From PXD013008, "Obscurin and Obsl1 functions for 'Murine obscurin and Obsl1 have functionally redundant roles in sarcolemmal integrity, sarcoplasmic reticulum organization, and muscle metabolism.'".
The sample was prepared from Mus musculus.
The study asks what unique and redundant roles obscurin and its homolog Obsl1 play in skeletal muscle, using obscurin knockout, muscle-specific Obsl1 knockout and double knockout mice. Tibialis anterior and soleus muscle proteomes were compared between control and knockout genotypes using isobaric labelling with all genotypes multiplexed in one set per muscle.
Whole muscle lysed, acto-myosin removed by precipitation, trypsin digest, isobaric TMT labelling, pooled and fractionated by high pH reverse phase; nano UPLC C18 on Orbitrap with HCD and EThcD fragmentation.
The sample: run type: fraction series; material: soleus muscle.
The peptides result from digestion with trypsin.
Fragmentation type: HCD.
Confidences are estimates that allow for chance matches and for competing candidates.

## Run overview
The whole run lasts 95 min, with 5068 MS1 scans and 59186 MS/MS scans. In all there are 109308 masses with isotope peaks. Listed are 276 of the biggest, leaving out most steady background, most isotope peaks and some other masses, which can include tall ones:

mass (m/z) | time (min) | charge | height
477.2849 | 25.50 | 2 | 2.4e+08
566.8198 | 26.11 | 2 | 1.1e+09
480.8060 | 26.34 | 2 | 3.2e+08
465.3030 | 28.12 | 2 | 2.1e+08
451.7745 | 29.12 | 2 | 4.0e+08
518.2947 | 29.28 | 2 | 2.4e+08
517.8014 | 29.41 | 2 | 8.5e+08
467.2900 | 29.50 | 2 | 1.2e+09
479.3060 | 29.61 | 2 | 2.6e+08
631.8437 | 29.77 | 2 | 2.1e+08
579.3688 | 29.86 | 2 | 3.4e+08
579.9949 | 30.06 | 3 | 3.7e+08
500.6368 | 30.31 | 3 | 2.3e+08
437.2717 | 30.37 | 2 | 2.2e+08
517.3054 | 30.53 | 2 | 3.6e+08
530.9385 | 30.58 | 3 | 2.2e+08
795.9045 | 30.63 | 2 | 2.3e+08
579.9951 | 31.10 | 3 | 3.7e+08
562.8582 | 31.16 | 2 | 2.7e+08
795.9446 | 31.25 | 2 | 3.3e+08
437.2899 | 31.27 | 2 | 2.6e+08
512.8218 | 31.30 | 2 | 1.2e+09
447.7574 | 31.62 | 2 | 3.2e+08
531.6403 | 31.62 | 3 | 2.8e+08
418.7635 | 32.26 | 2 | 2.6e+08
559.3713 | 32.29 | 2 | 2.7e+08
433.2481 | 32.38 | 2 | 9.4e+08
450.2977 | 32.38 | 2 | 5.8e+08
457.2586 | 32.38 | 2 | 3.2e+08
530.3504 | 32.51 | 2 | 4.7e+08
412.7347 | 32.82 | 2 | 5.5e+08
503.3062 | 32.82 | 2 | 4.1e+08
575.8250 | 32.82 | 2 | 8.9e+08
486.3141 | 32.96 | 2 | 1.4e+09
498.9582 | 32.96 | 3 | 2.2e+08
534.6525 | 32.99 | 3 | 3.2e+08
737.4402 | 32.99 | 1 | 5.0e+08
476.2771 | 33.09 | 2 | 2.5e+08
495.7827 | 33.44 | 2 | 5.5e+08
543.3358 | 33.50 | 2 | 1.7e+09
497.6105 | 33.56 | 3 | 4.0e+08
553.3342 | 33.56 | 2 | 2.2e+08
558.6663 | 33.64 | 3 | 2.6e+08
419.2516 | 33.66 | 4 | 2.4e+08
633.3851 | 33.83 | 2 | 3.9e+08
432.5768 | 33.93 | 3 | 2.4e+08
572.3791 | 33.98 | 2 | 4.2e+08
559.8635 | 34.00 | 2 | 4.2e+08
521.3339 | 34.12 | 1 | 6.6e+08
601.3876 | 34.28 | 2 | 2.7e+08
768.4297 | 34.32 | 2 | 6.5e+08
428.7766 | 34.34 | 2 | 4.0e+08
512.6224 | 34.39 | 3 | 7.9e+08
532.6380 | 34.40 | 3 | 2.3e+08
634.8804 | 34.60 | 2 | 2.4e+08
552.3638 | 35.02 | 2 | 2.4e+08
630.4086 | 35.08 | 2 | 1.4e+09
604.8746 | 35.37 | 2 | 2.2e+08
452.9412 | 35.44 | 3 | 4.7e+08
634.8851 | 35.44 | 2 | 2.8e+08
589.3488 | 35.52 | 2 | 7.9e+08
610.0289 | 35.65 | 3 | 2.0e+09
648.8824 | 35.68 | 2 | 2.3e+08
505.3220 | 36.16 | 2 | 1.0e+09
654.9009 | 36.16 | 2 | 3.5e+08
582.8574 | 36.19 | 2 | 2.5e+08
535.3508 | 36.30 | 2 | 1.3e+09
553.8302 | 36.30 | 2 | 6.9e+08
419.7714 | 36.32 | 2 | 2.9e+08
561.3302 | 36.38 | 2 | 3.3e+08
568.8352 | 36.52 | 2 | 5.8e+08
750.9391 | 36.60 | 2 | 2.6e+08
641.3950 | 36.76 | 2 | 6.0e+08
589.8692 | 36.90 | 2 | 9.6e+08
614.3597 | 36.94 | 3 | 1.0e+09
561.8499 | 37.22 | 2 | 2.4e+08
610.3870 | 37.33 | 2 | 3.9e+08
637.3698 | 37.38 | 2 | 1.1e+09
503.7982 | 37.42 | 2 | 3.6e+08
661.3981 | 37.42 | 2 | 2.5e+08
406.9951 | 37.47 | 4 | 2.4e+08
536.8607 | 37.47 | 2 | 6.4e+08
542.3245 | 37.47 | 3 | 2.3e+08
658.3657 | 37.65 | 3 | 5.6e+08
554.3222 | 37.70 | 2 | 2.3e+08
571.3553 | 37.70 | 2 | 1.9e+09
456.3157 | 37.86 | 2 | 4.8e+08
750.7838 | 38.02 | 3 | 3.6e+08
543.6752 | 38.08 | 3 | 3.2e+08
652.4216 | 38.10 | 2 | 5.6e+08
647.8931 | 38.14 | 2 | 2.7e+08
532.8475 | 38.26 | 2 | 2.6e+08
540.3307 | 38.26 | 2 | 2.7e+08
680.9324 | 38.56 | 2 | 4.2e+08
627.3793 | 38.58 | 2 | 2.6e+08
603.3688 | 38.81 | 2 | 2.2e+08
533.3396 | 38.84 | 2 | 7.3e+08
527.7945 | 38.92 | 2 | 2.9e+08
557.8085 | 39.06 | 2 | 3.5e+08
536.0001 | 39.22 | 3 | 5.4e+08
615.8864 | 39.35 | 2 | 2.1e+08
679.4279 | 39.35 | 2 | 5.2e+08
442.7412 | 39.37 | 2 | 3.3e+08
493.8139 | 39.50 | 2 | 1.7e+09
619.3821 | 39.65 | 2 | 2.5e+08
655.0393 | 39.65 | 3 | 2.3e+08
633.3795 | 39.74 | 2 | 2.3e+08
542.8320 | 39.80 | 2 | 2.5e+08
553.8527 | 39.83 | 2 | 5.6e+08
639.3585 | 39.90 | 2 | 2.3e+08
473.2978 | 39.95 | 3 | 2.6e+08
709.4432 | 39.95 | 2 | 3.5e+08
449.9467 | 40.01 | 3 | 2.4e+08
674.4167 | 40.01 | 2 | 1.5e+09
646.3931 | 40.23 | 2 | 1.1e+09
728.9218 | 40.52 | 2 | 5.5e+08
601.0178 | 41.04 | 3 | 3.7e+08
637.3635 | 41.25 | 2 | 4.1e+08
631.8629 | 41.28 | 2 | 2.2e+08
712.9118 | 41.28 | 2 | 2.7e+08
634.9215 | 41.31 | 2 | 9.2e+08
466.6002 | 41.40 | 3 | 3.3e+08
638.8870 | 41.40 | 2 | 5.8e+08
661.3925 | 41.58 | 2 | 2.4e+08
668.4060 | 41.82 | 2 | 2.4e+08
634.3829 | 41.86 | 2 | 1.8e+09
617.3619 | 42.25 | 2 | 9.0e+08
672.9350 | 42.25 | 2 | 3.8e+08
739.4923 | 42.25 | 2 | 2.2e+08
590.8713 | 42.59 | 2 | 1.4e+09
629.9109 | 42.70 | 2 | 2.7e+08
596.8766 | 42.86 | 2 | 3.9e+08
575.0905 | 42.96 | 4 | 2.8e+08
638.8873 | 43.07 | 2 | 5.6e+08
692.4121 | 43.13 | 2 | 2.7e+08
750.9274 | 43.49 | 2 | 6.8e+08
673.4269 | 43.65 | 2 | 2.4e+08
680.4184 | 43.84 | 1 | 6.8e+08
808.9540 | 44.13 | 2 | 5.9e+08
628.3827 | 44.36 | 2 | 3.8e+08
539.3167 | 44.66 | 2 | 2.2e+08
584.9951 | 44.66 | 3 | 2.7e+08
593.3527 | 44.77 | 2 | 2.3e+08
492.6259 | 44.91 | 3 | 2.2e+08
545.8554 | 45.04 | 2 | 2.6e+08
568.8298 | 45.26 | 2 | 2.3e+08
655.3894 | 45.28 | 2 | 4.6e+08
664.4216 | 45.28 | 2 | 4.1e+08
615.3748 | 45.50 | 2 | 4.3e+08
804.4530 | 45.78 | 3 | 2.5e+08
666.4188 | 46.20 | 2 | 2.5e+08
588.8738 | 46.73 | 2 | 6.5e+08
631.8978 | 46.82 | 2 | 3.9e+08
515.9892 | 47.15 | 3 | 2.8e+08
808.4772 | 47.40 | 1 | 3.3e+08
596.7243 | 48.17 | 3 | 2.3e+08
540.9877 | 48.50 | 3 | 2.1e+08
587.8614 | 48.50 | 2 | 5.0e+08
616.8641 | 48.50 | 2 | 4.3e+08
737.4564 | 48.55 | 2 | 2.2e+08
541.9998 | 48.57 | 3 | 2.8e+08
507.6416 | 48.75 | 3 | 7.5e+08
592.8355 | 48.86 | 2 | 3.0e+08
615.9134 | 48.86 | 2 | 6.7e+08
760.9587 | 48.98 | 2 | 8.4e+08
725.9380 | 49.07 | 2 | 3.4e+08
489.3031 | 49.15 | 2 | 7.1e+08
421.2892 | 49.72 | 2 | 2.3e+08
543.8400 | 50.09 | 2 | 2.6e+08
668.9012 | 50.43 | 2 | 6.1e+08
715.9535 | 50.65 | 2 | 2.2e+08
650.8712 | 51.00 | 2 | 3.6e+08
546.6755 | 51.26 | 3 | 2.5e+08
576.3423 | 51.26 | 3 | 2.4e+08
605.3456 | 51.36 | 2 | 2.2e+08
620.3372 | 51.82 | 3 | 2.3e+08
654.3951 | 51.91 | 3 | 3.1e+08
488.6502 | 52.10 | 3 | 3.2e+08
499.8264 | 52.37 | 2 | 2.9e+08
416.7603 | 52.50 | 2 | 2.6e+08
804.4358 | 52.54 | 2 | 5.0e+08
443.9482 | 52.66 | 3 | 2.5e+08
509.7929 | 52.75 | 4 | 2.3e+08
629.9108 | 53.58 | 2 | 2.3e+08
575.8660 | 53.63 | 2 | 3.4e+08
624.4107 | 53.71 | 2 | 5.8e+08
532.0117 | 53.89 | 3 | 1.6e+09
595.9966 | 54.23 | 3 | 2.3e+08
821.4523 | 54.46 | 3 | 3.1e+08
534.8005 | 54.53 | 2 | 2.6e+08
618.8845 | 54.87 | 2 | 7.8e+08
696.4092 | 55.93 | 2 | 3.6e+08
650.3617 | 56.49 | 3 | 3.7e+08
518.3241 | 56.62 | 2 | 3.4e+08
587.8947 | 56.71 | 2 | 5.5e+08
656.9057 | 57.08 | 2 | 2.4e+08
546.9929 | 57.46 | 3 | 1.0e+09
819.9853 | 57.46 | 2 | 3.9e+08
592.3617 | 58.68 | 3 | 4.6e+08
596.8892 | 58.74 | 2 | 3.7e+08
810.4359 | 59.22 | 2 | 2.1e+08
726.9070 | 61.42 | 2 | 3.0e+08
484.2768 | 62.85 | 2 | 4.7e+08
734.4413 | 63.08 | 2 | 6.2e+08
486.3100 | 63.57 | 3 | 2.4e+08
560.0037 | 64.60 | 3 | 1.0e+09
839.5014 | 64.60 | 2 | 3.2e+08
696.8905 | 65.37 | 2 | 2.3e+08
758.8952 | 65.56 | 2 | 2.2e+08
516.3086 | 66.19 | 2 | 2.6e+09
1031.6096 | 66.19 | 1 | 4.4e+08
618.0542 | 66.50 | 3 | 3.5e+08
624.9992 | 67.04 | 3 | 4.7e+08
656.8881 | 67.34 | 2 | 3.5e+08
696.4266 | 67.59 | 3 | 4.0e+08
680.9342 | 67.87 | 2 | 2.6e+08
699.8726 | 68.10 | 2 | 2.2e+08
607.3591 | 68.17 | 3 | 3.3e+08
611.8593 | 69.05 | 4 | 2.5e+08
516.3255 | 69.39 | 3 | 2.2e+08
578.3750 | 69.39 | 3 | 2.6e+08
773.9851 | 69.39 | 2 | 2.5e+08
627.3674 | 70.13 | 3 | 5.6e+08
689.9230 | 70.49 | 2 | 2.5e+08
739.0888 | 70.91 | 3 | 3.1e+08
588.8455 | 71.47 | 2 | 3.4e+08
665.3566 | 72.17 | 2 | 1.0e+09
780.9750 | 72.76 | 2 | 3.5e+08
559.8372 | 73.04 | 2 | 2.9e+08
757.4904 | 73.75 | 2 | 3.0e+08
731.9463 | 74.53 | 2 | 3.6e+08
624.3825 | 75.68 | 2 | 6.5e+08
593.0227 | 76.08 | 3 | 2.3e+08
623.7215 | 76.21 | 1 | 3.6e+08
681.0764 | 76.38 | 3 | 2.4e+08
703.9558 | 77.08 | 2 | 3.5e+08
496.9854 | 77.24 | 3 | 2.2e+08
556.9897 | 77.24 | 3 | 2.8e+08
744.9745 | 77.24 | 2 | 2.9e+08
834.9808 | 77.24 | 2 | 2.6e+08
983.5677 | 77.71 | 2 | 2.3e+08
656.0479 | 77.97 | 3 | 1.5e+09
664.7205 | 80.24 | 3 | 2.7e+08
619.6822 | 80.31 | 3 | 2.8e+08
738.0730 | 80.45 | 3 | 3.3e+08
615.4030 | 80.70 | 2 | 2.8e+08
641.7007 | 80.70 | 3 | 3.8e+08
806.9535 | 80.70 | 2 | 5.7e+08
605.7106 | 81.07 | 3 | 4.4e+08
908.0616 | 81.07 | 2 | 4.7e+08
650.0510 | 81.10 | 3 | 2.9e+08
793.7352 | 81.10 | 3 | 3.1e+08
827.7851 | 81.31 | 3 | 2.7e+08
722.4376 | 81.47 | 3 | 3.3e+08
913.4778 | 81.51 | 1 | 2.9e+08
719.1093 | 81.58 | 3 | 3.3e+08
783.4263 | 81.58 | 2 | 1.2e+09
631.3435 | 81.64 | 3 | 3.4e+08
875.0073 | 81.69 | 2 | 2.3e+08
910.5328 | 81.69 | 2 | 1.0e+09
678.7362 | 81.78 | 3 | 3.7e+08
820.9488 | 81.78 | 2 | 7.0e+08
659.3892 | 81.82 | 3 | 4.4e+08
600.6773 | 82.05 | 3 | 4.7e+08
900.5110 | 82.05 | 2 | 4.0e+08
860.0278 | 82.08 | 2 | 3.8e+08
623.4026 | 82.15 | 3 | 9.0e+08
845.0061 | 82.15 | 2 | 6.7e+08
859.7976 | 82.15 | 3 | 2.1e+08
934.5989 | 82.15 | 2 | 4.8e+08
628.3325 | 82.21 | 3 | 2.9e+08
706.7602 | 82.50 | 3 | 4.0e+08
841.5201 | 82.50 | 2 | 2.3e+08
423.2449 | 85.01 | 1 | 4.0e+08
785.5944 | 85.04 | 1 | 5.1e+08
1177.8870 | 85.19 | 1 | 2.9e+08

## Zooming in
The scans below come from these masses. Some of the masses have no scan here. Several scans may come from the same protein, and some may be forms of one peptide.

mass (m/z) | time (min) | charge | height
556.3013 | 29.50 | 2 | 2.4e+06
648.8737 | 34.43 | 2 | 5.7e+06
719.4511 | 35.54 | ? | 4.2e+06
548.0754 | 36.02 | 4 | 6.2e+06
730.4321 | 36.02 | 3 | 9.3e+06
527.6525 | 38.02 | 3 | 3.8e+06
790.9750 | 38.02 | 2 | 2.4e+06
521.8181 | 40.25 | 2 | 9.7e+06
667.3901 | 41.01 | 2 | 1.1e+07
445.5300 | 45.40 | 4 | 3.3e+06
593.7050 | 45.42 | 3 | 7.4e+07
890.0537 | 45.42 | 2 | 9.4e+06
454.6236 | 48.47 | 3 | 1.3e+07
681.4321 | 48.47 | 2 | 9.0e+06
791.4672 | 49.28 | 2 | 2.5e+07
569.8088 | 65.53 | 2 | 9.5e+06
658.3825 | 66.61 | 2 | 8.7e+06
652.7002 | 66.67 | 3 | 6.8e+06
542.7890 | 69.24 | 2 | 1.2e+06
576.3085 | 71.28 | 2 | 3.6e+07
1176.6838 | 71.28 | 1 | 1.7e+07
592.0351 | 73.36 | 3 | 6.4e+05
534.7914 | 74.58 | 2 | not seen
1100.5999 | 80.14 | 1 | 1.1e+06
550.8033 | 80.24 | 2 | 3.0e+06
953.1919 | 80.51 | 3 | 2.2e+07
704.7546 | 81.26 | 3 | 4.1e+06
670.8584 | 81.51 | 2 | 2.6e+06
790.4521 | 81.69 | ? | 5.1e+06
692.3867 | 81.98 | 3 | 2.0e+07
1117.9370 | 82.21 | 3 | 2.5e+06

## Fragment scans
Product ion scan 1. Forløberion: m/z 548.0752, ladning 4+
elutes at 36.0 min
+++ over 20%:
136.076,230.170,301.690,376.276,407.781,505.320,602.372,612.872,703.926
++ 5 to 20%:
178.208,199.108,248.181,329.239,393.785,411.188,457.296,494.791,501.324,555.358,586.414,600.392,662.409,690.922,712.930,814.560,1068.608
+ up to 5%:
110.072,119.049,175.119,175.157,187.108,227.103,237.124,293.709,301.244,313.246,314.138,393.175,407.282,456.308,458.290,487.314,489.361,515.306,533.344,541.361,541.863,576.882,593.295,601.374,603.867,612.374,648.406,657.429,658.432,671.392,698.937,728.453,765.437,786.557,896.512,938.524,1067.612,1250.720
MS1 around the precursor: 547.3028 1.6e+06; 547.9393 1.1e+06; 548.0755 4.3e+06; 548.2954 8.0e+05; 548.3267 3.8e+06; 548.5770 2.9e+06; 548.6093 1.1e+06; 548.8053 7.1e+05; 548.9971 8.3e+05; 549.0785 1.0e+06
Peak identities: 612.87 [b(7)^2], 136.08 [imm. Y], 602.37 [y(3)], 407.78 [b(3)^2], 376.28 [y(1)], 230.17 [intact tag], 505.32 [y(2)], 301.69 [y(3)^2], 703.93 [b(9)-18^2], 662.41 [b(8)^2], 712.93 [b(9)^2], 555.36 [b(6)^2], 411.19 [int(PPTD)], 329.24 [b(1)], 457.30 [b(2)], 199.11 [int(PT)], 814.56 [b(3)], 765.44 [y(4)], 301.24 [a(1)], 456.31 [b(4)^2], 487.31 [y(2)-18], 227.10 [int(PE)], 603.87 [b(7)-18^2], 314.14 [int(PTD)], 786.56 [a(3)]
Best hit: [TMT6plex]-VQK[TMT6plex]PPTDVTYPEK[TMT6plex] (0.99)

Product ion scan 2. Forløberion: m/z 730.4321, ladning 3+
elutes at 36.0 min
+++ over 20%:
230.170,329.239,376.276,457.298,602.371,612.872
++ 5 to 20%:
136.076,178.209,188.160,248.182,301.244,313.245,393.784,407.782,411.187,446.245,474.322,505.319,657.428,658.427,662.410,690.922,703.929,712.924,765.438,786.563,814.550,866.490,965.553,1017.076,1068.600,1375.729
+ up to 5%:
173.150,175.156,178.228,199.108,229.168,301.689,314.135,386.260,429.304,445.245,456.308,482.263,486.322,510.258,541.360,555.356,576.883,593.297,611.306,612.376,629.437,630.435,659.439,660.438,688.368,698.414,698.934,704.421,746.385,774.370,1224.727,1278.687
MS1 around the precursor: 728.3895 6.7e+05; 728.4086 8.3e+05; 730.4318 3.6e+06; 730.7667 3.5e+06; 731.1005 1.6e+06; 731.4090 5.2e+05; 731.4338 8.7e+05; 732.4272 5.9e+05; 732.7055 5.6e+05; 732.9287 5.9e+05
Same neutral mass as scan 1, in a different charge state and at about the same time. Recurring here: that scan's b(7)^2, b(8)^2, b(9)^2, y(1), y(2), y(3), y(3)^2 and y(4).
Peak identities: 230.17 [intact tag], 602.37 [y(3)], 612.87 [b(7)^2], 376.28 [y(1)], 329.24 [b(1)], 457.30 [b(2)], 407.78 [b(3)^2], 411.19 [int(PPTD)], 301.24 [a(1)], 765.44 [y(4)], 505.32 [y(2)], 814.55 [b(3)], 866.49 [y(5)], 1375.73 [y(10)], 662.41 [b(8)^2], 712.92 [b(9)^2], 136.08 [imm. Y], 786.56 [a(3)], 965.55 [y(6)], 703.93 [b(9)-18^2], 1224.73 [b(7)], 456.31 [b(4)^2], 314.14 [int(PTD)], 486.32 [int(QK[TMT6plex])], 301.69 [y(3)^2], 510.26 [int(PPTDV)], 611.31 [int(PPTDVT)], 688.37 [y(10)^2], 704.42 [b(9)-17^2], 555.36 [b(6)^2], 1278.69 [y(9)], 429.30 [a(2)], 199.11 [int(PT)]
Best hit: [TMT6plex]-VQK[TMT6plex]PPTDVTYPEK[TMT6plex] (0.99)

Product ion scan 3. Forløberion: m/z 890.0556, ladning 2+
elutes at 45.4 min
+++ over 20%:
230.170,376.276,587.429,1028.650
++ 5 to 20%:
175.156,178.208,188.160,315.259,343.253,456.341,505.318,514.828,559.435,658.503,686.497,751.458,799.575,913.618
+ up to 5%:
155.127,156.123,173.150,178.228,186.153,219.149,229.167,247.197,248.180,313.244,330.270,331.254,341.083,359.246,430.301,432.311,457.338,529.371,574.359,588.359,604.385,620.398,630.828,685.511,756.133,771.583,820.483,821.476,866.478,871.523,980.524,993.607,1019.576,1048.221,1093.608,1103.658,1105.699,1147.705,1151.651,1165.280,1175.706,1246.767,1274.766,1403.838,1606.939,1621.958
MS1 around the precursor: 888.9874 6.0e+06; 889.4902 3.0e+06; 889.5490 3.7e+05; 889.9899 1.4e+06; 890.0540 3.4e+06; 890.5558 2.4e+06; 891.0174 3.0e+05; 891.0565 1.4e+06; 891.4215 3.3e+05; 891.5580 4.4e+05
Peak identities: 230.17 [intact tag], 376.28 [y(1)], 587.43 [b(1)], 1028.65 [b(5)], 686.50 [b(2)], 559.44 [a(1)], 514.83 [b(5)^2], 505.32 [y(2)], 751.46 [y(4)], 658.50 [a(2)], 913.62 [b(4)], 799.58 [b(3)], 1175.71 [b(6)], 604.39 [y(3)], 980.52 [y(6)], 1093.61 [y(7)], 771.58 [a(3)], 1403.84 [b(8)], 588.36 [b(6)^2], 1274.77 [b(7)], 866.48 [y(5)], 359.25 [y(1)-17]
Best hit: [TMT6plex]-K[TMT6plex]VINDFVEK[TMT6plex] (0.99)

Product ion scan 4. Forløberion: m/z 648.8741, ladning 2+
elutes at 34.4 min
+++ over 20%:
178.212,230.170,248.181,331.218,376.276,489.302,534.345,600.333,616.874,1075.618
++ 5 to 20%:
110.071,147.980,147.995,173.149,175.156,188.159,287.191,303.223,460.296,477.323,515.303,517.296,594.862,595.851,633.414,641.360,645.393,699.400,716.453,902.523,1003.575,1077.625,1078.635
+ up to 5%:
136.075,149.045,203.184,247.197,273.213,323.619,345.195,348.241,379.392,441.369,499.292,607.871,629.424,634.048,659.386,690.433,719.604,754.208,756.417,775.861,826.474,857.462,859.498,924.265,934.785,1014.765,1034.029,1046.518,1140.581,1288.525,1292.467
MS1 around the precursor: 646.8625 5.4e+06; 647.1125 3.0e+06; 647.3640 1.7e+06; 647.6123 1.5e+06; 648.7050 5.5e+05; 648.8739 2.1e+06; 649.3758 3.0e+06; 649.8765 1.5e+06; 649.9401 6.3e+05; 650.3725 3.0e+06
Peak identities: 616.87 [precursor-64^2], 230.17 [intact tag], 331.22 [b(1)], 534.35 [y(3)], 489.30 [a(2)], 376.28 [y(1)], 600.33 [b(3)-64], 633.41 [y(4)], 716.45 [y(5)-64], 303.22 [a(1)], 517.30 [b(2)], 699.40 [b(4)-64], 477.32 [y(2)], 460.30 [y(2)-17]
Best hit: [TMT6plex]-TWM[Oxidation]VGTK[TMT6plex] (0.99)

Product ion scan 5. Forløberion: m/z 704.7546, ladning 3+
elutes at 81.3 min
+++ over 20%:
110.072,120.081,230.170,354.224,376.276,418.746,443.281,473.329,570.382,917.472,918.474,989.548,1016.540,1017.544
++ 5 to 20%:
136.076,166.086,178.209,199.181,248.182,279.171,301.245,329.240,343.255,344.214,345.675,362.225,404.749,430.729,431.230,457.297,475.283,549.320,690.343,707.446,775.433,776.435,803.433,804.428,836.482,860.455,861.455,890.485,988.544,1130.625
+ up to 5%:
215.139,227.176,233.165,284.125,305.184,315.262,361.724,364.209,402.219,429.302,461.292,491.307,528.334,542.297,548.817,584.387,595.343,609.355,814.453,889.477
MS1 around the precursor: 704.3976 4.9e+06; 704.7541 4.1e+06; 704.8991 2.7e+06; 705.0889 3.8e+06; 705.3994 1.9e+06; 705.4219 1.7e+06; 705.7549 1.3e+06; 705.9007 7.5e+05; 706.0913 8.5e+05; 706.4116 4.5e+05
Peak identities: 473.33 [y(2)], 230.17 [intact tag], 418.75 [b(5)^2], 570.38 [b(3)], 354.22 [b(4)^2], 110.07 [imm. H], 376.28 [y(1)], 120.08 [imm. F], 457.30 [b(2)], 475.28 [b(6)^2], 344.21 [b(1)], 836.48 [b(5)], 707.45 [b(4)], 429.30 [a(2)], 548.82 [b(7)^2]
Best hit: [TMT6plex]-NIIHELFLTTLDPK[TMT6plex] (0.99)

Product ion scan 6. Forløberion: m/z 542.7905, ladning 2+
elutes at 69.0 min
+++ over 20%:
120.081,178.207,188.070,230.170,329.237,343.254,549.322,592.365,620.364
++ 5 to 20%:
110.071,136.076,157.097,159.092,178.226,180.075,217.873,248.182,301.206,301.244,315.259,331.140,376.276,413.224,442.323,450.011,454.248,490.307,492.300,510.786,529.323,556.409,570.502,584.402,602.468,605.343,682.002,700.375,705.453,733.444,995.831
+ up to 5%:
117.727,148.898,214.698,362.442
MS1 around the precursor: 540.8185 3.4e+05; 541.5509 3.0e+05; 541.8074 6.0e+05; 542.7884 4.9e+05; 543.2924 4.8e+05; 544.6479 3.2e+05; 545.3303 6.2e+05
Peak identities: 230.17 [intact tag], 620.36 [b(4)], 549.32 [b(3)], 329.24 [b(1)], 592.37 [a(4)], 733.44 [b(5)], 510.79 [precursor-64^2], 159.09 [imm. W], 301.24 [a(1)], 136.08 [imm. Y], 492.30 [b(2)], 705.45 [a(5)]
Best hit: [TMT6plex]-VYGALM[Oxidation]W (0.98)

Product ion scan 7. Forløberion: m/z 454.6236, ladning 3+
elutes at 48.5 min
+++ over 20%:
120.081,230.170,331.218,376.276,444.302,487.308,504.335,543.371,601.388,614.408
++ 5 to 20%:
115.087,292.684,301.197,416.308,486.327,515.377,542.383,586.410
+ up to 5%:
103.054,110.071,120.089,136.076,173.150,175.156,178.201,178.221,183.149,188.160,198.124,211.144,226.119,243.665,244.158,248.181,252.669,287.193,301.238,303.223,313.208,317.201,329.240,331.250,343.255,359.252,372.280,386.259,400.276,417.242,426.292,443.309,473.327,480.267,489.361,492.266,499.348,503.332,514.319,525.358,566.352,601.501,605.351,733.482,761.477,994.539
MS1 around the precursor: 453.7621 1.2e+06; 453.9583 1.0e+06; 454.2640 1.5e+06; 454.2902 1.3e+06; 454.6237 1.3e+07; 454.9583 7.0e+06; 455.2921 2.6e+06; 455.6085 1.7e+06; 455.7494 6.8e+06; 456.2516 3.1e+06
Peak identities: 120.08 [imm. F], 543.37 [b(3)], 444.30 [b(2)], 614.41 [b(4)], 376.28 [y(1)], 504.34 [y(2)], 601.39 [y(3)], 331.22 [b(1)], 230.17 [intact tag], 487.31 [y(2)-17], 301.20 [y(3)^2], 515.38 [a(3)], 416.31 [a(2)], 292.68 [y(3)-17^2], 586.41 [a(4)], 486.33 [y(2)-18], 303.22 [a(1)], 226.12 [int(PQ)], 426.29 [b(2)-18], 733.48 [a(5)], 761.48 [b(5)], 198.12 [int(PQ-28)], 244.16 [y(2)-17^2], 359.25 [y(1)-17], 252.67 [y(2)^2], 525.36 [b(3)-18]
Best hit: [TMT6plex]-TLVAFPQK[TMT6plex] (0.99)

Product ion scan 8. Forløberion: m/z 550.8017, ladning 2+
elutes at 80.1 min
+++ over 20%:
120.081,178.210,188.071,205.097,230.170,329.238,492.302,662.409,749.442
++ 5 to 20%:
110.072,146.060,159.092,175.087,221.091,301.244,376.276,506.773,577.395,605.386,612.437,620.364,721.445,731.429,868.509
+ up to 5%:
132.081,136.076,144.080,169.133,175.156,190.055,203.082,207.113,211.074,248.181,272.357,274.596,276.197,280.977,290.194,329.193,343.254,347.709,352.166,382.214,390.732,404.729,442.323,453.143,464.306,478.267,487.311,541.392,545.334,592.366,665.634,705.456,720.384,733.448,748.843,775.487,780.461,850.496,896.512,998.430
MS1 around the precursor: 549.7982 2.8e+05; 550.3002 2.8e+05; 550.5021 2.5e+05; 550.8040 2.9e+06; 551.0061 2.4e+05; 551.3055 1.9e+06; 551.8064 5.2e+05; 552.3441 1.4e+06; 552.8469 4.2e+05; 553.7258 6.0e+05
Peak identities: 120.08 [imm. F], 492.30 [b(2)], 329.24 [b(1)], 662.41 [b(4)], 230.17 [intact tag], 205.10 [y(1)], 749.44 [b(5)], 301.24 [a(1)], 159.09 [imm. W], 721.45 [a(5)], 605.39 [b(3)], 731.43 [b(5)-18], 868.51 [a(6)], 577.40 [a(3)], 464.31 [a(2)], 136.08 [imm. Y], 352.17 [y(2)], 896.51 [b(6)]
Best hit: [TMT6plex]-VYIGSFW (0.99)

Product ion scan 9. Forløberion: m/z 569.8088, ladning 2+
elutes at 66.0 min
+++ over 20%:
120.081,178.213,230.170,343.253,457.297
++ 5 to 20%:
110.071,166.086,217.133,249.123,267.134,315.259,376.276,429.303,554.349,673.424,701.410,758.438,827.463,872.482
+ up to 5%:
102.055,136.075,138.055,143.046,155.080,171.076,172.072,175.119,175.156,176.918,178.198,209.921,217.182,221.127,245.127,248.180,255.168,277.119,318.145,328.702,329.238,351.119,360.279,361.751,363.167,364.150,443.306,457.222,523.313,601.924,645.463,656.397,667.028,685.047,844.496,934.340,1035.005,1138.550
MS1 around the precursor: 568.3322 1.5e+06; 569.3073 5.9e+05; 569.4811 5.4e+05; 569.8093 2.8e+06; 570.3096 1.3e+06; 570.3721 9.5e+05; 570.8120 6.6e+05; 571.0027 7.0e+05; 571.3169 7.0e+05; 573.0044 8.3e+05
Peak identities: 457.30 [b(2)], 230.17 [intact tag], 120.08 [imm. F], 343.25 [b(1)], 758.44 [b(5)], 166.09 [y(1)], 315.26 [a(1)], 554.35 [b(3)], 872.48 [b(6)], 429.30 [a(2)], 267.13 [y(2)], 217.13 [int(PF-28)], 249.12 [y(2)-18], 364.15 [y(3)-17], 172.07 [int(GN)], 245.13 [int(PF)], 363.17 [y(3)-18]
Best hit: [TMT6plex]-LNPFGNTF (0.99)

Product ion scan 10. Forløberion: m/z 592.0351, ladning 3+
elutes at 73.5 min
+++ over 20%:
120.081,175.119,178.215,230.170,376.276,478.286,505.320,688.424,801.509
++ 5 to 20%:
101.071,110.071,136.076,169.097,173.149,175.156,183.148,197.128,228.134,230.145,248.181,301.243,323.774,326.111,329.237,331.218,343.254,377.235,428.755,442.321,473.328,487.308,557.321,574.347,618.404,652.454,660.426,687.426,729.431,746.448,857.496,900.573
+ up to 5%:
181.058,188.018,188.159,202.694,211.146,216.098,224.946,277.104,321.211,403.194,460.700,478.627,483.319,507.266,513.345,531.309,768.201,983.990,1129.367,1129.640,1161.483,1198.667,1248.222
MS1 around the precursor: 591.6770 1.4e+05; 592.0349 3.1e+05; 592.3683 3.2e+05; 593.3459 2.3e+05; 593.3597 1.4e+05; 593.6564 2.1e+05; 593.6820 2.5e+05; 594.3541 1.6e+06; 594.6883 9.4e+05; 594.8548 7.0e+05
Peak identities: 376.28 [y(1)], 230.17 [intact tag], 688.42 [b(4)], 120.08 [imm. F], 505.32 [y(2)], 801.51 [b(5)], 478.29 [b(2)], 618.40 [y(3)], 377.24 [b(1)], 183.15 [int(PI-28)], 660.43 [a(4)], 428.76 [y(5)-18^2], 857.50 [y(5)-17], 228.13 [int(VQ)], 900.57 [b(6)], 557.32 [b(3)-18], 101.07 [imm. Q], 487.31 [y(2)-18], 729.43 [y(4)-17], 211.15 [int(PI)]
Best hit: [TMT6plex]-FTPILVQQLEK[TMT6plex] (0.99)

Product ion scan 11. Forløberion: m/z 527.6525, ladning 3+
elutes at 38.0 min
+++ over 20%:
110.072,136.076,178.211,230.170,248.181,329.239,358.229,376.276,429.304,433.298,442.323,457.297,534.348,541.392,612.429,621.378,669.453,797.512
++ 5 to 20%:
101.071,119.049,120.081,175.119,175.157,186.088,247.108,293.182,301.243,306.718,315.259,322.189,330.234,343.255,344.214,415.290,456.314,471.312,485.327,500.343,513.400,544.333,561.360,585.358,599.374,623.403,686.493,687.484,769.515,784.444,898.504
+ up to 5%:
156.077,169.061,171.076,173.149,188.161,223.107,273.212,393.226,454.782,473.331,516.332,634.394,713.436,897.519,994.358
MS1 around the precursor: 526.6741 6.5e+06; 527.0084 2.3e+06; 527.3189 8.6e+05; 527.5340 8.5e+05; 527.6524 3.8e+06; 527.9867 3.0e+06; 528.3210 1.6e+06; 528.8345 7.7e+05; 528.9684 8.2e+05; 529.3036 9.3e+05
Peak identities: 136.08 [imm. Y], 230.17 [intact tag], 541.39 [b(3)], 433.30 [y(2)], 442.32 [b(2)], 612.43 [b(4)], 376.28 [y(1)], 621.38 [y(4)], 329.24 [b(1)], 797.51 [b(6)], 534.35 [y(3)], 669.45 [b(5)], 186.09 [int(GQ)], 769.52 [a(6)], 784.44 [y(5)], 301.24 [a(1)], 101.07 [imm. Q], 415.29 [y(2)-18], 513.40 [a(3)], 516.33 [y(3)-18]
Best hit: [TMT6plex]-VLVAGQYSTGK[TMT6plex] (0.99)

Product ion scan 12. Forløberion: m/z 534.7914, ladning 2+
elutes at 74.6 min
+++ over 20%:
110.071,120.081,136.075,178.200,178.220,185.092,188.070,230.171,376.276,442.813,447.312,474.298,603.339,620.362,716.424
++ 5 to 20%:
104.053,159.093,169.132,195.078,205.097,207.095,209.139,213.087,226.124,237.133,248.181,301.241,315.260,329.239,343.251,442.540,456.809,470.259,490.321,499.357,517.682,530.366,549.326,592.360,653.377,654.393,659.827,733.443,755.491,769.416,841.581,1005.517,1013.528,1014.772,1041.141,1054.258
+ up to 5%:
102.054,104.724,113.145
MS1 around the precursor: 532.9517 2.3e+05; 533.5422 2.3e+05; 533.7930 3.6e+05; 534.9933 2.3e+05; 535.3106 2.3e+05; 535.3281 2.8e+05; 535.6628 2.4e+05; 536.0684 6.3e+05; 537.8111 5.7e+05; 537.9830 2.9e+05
Against scan 6, this peptide measures about 16.00 Da lighter. The peaks in common include scan 6's b(1), b(3), b(4) and b(5).
Peak identities: 230.17 [intact tag], 620.36 [b(4)], 474.30 [b(2)-18], 136.08 [imm. Y], 549.33 [b(3)], 733.44 [b(5)], 205.10 [y(1)], 329.24 [b(1)], 301.24 [a(1)], 159.09 [imm. W], 104.05 [imm. M]
Best hit: [TMT6plex]-VYGALMW (0.65) or something unlisted (0.35)

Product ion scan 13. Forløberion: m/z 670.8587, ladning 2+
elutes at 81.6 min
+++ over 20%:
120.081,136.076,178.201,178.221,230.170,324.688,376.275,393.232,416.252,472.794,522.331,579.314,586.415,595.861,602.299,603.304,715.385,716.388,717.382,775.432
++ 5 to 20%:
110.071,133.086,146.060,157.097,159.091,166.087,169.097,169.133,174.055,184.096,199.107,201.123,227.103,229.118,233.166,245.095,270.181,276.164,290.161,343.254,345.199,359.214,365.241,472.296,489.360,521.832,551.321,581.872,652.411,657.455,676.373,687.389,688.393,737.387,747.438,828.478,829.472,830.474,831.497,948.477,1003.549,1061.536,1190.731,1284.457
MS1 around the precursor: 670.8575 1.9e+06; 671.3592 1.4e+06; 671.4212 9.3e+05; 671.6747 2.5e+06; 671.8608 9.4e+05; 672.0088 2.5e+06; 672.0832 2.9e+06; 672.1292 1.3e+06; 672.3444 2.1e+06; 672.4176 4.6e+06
Peak identities: 120.08 [imm. F], 230.17 [intact tag], 579.31 [b(2)], 393.23 [b(1)], 136.08 [imm. Y], 775.43 [b(4)], 1003.55 [b(6)], 747.44 [a(4)], 551.32 [a(2)], 948.48 [y(8)], 166.09 [y(1)], 365.24 [a(1)], 159.09 [imm. W], 676.37 [b(3)]
Best hit: [TMT6plex]-YWPVLDATF (0.98)

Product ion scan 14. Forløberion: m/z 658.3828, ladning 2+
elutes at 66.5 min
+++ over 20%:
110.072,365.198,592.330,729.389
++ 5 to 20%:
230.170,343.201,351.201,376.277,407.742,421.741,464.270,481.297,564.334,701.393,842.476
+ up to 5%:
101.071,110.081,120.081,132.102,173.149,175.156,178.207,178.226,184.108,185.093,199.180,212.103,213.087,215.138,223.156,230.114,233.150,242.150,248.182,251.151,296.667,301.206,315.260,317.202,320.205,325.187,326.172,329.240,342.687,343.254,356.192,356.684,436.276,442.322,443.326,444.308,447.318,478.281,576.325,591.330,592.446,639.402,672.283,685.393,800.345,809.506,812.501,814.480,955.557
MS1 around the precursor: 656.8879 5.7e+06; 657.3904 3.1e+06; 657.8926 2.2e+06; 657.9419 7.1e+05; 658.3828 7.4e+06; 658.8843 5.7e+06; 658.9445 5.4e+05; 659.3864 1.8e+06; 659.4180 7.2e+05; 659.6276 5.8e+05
Peak identities: 592.33 [b(3)], 110.07 [imm. H], 365.20 [b(4)^2], 729.39 [b(4)], 230.17 [intact tag], 464.27 [b(2)], 701.39 [a(4)], 421.74 [b(5)^2], 564.33 [a(3)], 343.20 [y(3)-18], 842.48 [b(5)], 317.20 [b(1)], 436.28 [a(2)], 132.10 [y(1)], 120.08 [imm. F], 233.15 [y(2)], 242.15 [int(LQ)], 212.10 [int(QT-18)], 814.48 [a(5)], 478.28 [b(6)^2], 101.07 [imm. Q], 356.68 [b(4)-17^2], 251.15 [int(HL)], 230.11 [int(QT)], 215.14 [y(2)-18], 955.56 [b(6)], 223.16 [int(HL-28)], 356.19 [b(4)-18^2]
Best hit: [TMT6plex]-SFQHLLQTL (0.99)

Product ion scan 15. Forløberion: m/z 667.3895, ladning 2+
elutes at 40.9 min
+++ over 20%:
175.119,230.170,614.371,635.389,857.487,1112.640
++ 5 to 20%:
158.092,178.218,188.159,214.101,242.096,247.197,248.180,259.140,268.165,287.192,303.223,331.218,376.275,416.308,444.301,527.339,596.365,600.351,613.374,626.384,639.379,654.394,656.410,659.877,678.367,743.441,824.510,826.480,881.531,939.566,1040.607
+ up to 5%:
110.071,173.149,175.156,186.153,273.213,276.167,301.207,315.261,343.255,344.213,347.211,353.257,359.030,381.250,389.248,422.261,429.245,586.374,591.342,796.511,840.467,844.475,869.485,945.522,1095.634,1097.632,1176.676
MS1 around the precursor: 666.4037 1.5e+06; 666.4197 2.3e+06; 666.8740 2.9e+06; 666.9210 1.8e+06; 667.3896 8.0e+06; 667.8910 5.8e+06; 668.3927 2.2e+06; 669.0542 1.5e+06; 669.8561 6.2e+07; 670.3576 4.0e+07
Peak identities: 635.39 [precursor-64^2], 230.17 [intact tag], 175.12 [y(1)], 614.37 [b(4)-64], 331.22 [b(1)], 881.53 [b(7)-64], 656.41 [y(6)], 826.48 [y(8)-64], 939.57 [y(9)-64], 259.14 [y(2)-17], 303.22 [a(1)], 444.30 [b(2)], 416.31 [a(2)], 1040.61 [b(8)-18], 743.44 [y(7)], 527.34 [b(3)-64], 824.51 [b(6)-64], 678.37 [b(4)], 268.17 [int(PLG)], 158.09 [y(1)-17], 639.38 [y(6)-17], 945.52 [b(7)], 276.17 [y(2)], 389.25 [y(3)], 429.25 [y(4)-17], 591.34 [b(3)], 381.25 [int(PLGI)]
Best hit: [TMT6plex]-TLM[Oxidation]SPLGITR (0.99)

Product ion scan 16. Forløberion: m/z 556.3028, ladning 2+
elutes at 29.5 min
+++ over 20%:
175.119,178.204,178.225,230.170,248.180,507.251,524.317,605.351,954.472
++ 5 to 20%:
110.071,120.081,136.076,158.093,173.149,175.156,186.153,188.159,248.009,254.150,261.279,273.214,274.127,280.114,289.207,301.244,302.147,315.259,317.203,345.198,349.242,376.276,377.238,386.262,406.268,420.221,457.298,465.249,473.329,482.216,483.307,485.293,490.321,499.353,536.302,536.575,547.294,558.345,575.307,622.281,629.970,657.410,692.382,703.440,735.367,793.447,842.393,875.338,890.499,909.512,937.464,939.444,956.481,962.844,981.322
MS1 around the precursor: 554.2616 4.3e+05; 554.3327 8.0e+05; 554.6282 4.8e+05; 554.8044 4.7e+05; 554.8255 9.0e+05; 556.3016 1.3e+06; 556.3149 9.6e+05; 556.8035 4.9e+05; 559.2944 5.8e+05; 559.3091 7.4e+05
Peak identities: 230.17 [intact tag], 507.25 [y(5)], 605.35 [b(3)], 175.12 [y(1)], 158.09 [y(1)-17], 349.24 [a(1)], 377.24 [b(1)], 692.38 [b(4)], 302.15 [y(3)-17], 490.32 [b(2)], 735.37 [y(7)], 622.28 [y(6)], 120.08 [imm. F], 547.29 [precursor-18^2], 420.22 [y(4)]
Best hit: [TMT6plex]-FLDSTGSR (0.99)

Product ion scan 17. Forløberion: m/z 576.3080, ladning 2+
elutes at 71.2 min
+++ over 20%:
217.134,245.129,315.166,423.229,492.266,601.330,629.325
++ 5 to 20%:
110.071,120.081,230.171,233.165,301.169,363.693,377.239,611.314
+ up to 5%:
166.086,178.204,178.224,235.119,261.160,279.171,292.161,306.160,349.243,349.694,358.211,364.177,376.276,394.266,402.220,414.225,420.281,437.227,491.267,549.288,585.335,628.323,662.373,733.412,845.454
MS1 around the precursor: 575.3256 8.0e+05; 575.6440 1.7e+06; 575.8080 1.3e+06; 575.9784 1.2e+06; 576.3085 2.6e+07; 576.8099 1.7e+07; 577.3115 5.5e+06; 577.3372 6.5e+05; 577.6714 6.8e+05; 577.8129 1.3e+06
Peak identities: 629.33 [b(3)], 492.27 [b(2)], 217.13 [int(PF-28)], 601.33 [a(3)], 245.13 [int(PF)], 110.07 [imm. H], 230.17 [intact tag], 377.24 [b(1)], 120.08 [imm. F], 611.31 [b(3)-18], 363.69 [b(4)^2], 279.17 [y(2)], 349.24 [a(1)], 166.09 [y(1)], 437.23 [b(5)^2], 358.21 [int(PFL)], 261.16 [y(2)-18], 235.12 [int(HP)]
Best hit: [TMT6plex]-FDHPFLF (0.99)

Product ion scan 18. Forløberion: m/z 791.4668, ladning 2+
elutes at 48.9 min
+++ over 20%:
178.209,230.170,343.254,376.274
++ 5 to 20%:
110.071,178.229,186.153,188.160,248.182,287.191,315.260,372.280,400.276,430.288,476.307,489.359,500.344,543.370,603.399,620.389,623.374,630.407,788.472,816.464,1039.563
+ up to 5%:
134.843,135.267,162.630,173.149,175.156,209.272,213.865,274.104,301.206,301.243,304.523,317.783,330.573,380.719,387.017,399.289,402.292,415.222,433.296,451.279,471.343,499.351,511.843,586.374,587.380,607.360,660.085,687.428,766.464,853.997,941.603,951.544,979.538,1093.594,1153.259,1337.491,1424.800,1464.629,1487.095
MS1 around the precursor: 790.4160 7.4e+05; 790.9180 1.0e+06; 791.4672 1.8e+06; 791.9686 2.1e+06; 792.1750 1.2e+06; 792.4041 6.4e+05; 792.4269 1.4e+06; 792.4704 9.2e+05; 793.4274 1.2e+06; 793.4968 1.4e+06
Peak identities: 230.17 [intact tag], 343.25 [b(1)], 376.27 [y(1)], 315.26 [a(1)], 430.29 [b(2)], 816.46 [b(6)], 543.37 [b(3)], 489.36 [y(2)], 1039.56 [y(7)], 630.41 [b(4)], 788.47 [a(6)], 603.40 [y(3)], 979.54 [b(7)], 274.10 [int(SGE)], 766.46 [y(4)], 687.43 [b(5)], 402.29 [a(2)], 586.37 [y(3)-17]
Best hit: [TMT6plex]-LSISGEYNLK[TMT6plex] (0.99)

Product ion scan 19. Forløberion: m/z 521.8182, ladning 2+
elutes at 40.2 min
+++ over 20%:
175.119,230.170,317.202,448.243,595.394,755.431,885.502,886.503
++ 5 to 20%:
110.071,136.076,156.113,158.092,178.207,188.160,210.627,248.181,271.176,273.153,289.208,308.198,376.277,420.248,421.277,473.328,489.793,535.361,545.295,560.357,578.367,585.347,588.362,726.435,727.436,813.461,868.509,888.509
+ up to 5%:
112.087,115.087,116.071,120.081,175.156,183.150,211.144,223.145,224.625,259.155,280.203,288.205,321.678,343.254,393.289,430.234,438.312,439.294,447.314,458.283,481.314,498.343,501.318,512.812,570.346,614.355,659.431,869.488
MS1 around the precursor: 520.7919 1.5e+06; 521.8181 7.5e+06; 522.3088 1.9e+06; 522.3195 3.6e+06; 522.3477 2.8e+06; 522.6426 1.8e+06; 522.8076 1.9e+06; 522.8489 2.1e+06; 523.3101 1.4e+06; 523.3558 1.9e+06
Peak identities: 448.24 [b(2)], 175.12 [y(1)], 230.17 [intact tag], 317.20 [b(1)], 595.39 [y(5)], 755.43 [b(5)], 727.44 [a(5)], 578.37 [y(5)-17], 420.25 [a(2)], 308.20 [int(PPI)], 271.18 [y(2)-17], 158.09 [y(1)-17], 726.44 [y(6)], 545.30 [b(3)], 868.51 [b(6)], 289.21 [a(1)], 481.31 [y(4)-17], 498.34 [y(4)], 112.09 [imm. R-17], 183.15 [int(PI-28)], 288.21 [y(2)], 211.14 [int(PI)], 512.81 [precursor-18^2], 430.23 [b(2)-18]
Best hit: [TMT6plex]-SMPPILR (0.95)

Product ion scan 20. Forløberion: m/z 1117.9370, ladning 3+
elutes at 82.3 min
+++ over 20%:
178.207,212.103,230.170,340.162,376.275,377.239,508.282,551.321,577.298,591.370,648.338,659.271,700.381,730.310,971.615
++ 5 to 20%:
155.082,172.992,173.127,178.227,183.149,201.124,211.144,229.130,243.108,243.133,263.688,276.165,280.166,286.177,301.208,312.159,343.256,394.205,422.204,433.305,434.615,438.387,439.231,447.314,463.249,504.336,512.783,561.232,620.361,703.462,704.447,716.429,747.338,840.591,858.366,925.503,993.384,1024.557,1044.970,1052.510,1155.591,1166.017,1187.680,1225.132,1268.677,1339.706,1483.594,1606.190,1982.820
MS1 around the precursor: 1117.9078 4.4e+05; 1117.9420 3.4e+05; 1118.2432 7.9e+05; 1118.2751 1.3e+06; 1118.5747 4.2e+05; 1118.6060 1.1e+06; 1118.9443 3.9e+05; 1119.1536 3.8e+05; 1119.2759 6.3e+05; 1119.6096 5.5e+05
Peak identities: 230.17 [intact tag], 340.16 [int(PNQ)], 508.28 [b(2)], 730.31 [b(4)], 591.37 [y(4)], 376.28 [y(1)], 971.62 [y(8)], 377.24 [b(1)], 659.27 [b(3)], 439.23 [int(PNQV)], 504.34 [y(3)], 704.45 [y(5)], 858.37 [b(5)], 447.31 [y(2)], 1187.68 [y(10)]
Best hit: [TMT6plex]-FMC[Trioxidation]AQLPNQVLESISIIDTPGILSGAK[TMT6plex] (0.40) or something unlisted (0.60)

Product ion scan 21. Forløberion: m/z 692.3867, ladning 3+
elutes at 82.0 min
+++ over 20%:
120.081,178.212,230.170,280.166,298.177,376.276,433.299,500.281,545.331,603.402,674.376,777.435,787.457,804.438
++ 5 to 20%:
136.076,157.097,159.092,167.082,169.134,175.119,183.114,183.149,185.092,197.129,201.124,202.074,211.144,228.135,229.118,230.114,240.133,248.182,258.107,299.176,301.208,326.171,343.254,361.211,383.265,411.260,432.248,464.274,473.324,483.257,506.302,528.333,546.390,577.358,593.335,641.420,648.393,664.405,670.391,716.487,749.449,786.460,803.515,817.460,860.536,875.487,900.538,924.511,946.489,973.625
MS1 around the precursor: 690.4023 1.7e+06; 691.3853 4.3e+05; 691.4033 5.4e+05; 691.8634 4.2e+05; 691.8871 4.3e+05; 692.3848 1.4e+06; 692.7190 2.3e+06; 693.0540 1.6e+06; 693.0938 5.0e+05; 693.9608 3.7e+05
Peak identities: 230.17 [intact tag], 674.38 [b(4)], 120.08 [imm. F], 787.46 [b(5)], 298.18 [y(5)-18^2], 500.28 [y(4)], 545.33 [b(3)], 175.12 [y(1)], 670.39 [y(6)], 483.26 [y(4)-17], 900.54 [b(6)], 817.46 [y(7)], 361.21 [b(1)], 432.25 [b(2)], 946.49 [y(8)], 326.17 [int(PVE)]
Best hit: [TMT6plex]-MALELLTQEFGIPVER (0.99)

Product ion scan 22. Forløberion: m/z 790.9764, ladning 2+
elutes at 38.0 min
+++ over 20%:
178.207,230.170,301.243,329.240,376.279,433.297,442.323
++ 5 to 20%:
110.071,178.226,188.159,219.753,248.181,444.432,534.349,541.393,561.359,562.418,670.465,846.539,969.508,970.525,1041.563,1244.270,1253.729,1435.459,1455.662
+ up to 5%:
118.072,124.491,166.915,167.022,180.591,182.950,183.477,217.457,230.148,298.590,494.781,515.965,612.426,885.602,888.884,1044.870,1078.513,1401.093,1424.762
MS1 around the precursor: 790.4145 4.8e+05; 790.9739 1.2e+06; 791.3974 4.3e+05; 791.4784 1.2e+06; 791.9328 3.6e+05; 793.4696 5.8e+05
Same neutral mass as scan 11, at another charge and at about the same time. Recurring here: that scan's b(1), b(2), b(3), b(4), y(1), y(2) and y(3).
Peak identities: 230.17 [intact tag], 329.24 [b(1)], 442.32 [b(2)], 433.30 [y(2)], 301.24 [a(1)], 376.28 [y(1)], 541.39 [b(3)], 534.35 [y(3)], 969.51 [y(7)], 612.43 [b(4)]
Best hit: [TMT6plex]-VLVAGQYSTGK[TMT6plex] (0.99)

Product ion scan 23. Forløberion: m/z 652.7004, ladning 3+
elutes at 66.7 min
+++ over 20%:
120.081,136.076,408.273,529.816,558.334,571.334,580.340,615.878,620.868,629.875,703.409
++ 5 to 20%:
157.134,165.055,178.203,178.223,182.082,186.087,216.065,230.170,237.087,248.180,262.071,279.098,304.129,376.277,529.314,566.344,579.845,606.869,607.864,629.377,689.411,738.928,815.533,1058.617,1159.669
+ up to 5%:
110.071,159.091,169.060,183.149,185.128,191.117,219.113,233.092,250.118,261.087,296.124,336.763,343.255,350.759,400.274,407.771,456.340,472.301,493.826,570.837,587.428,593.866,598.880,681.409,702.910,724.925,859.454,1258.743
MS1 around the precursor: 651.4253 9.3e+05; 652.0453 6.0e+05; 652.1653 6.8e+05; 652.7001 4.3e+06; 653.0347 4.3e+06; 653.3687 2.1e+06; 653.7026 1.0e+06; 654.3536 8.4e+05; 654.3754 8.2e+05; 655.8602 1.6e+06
Peak identities: 580.34 [b(6)^2], 529.82 [b(5)^2], 629.88 [b(7)^2], 703.41 [b(8)^2], 408.27 [b(3)^2], 120.08 [imm. F], 571.33 [b(6)-18^2], 136.08 [imm. Y], 620.87 [b(7)-18^2], 230.17 [intact tag], 738.93 [b(9)^2], 279.10 [y(2)-17], 182.08 [y(1)], 157.13 [int(AL-28)], 1058.62 [b(5)], 1159.67 [b(6)], 815.53 [b(3)], 186.09 [int(AN)], 472.30 [b(4)^2], 185.13 [int(AL)], 1258.74 [b(7)], 296.12 [y(2)], 219.11 [int(FA)], 587.43 [b(1)], 191.12 [int(FA-28)], 350.76 [b(2)^2]
Best hit: [TMT6plex]-K[TMT6plex]LDQDTVFALANY (0.99)

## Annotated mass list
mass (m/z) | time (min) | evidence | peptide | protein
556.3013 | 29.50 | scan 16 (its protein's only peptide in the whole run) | [TMT6plex]-FLDSTGSR | Bzw2 (rests on one peptide)
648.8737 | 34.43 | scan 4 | [TMT6plex]-TWM[Oxidation]VGTK[TMT6plex] | Ehd2
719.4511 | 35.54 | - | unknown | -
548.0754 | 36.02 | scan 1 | [TMT6plex]-VQK[TMT6plex]PPTDVTYPEK[TMT6plex] | Ndufv3
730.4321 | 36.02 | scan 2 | [TMT6plex]-VQK[TMT6plex]PPTDVTYPEK[TMT6plex] | Ndufv3
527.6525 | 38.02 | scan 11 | [TMT6plex]-VLVAGQYSTGK[TMT6plex] | Ehd2
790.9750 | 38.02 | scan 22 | [TMT6plex]-VLVAGQYSTGK[TMT6plex] | Ehd2
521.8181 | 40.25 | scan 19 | [TMT6plex]-SMPPILR | Serpina1a (or a close relative)
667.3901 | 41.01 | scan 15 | [TMT6plex]-TLM[Oxidation]SPLGITR | Serpina1a (or a close relative)
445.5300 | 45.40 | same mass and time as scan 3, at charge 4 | [TMT6plex]-K[TMT6plex]VINDFVEK[TMT6plex] | Serpina1a (or a close relative)
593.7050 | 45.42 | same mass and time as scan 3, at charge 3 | [TMT6plex]-K[TMT6plex]VINDFVEK[TMT6plex] | Serpina1a (or a close relative)
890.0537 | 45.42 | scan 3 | [TMT6plex]-K[TMT6plex]VINDFVEK[TMT6plex] | Serpina1a (or a close relative)
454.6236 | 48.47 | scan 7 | [TMT6plex]-TLVAFPQK[TMT6plex] | Ndufv3
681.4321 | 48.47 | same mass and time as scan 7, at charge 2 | [TMT6plex]-TLVAFPQK[TMT6plex] | Ndufv3
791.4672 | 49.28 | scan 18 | [TMT6plex]-LSISGEYNLK[TMT6plex] | Serpina1a (or a close relative)
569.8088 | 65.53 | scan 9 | [TMT6plex]-LNPFGNTF | Ehd2
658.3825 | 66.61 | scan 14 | [TMT6plex]-SFQHLLQTL | Serpina1a (or a close relative)
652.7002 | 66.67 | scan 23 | [TMT6plex]-K[TMT6plex]LDQDTVFALANY | Serpina1a (or a close relative)
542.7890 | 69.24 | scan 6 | [TMT6plex]-VYGALM[Oxidation]W | Ehd2 (or a close relative)
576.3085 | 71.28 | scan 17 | [TMT6plex]-FDHPFLF | Serpina1a (or a close relative)
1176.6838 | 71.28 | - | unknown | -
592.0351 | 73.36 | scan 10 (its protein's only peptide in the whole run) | [TMT6plex]-FTPILVQQLEK[TMT6plex] | Txnrd3 (rests on one peptide)
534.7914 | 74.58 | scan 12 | [TMT6plex]-VYGALMW (uncertain) | Ehd2 (or a close relative), if the peptide is right
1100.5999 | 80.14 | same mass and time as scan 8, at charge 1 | [TMT6plex]-VYIGSFW | Ehd2 (or a close relative)
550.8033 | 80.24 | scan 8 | [TMT6plex]-VYIGSFW | Ehd2 (or a close relative)
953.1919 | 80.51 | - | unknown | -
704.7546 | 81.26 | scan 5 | [TMT6plex]-NIIHELFLTTLDPK[TMT6plex] | Acot9
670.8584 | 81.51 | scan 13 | [TMT6plex]-YWPVLDATF | Acot9 (or a close relative)
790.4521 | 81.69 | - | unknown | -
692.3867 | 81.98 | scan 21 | [TMT6plex]-MALELLTQEFGIPVER | Aars1
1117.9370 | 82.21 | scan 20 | [TMT6plex]-FMC[Trioxidation]AQLPNQVLESISIIDTPGILSGAK[TMT6plex] (only a guess) | Ehd2, if the peptide is right

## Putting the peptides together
- Scans 1, 2 and 7: 2 peptides of NADH:ubiquinone oxidoreductase core subunit V3 (Ndufv3, Q3U422). These scans cover residues 120-127 and 212-224 of its 468 residues.
- Scans 3, 14, 15, 17, 18, 19 and 23: 7 peptides of Alpha-1-antitrypsin 1-1 (Serpina1a, P07758). These scans cover residues 113-121, 173-181, 193-205, 309-328 and 378-391 of its 413 residues. Each could also come from a close relative.
- Scans 4, 6, 8, 9, 11 and 22: 5 peptides of EH domain-containing protein 2 (Ehd2, Q8BH64). These scans cover residues 61-71, 125-132, 232-238, 252-258 and 474-480 of its 543 residues. 2 of the peptides could also come from a close relative. Scans 12 and 20 may belong here too.
- Scans 5 and 13: 2 peptides of Acyl-coenzyme A thioesterase 9, mitochondrial (Acot9, Q9R0X4). These scans cover residues 193-201 and 259-272 of its 439 residues. 1 of the peptides could also come from a close relative.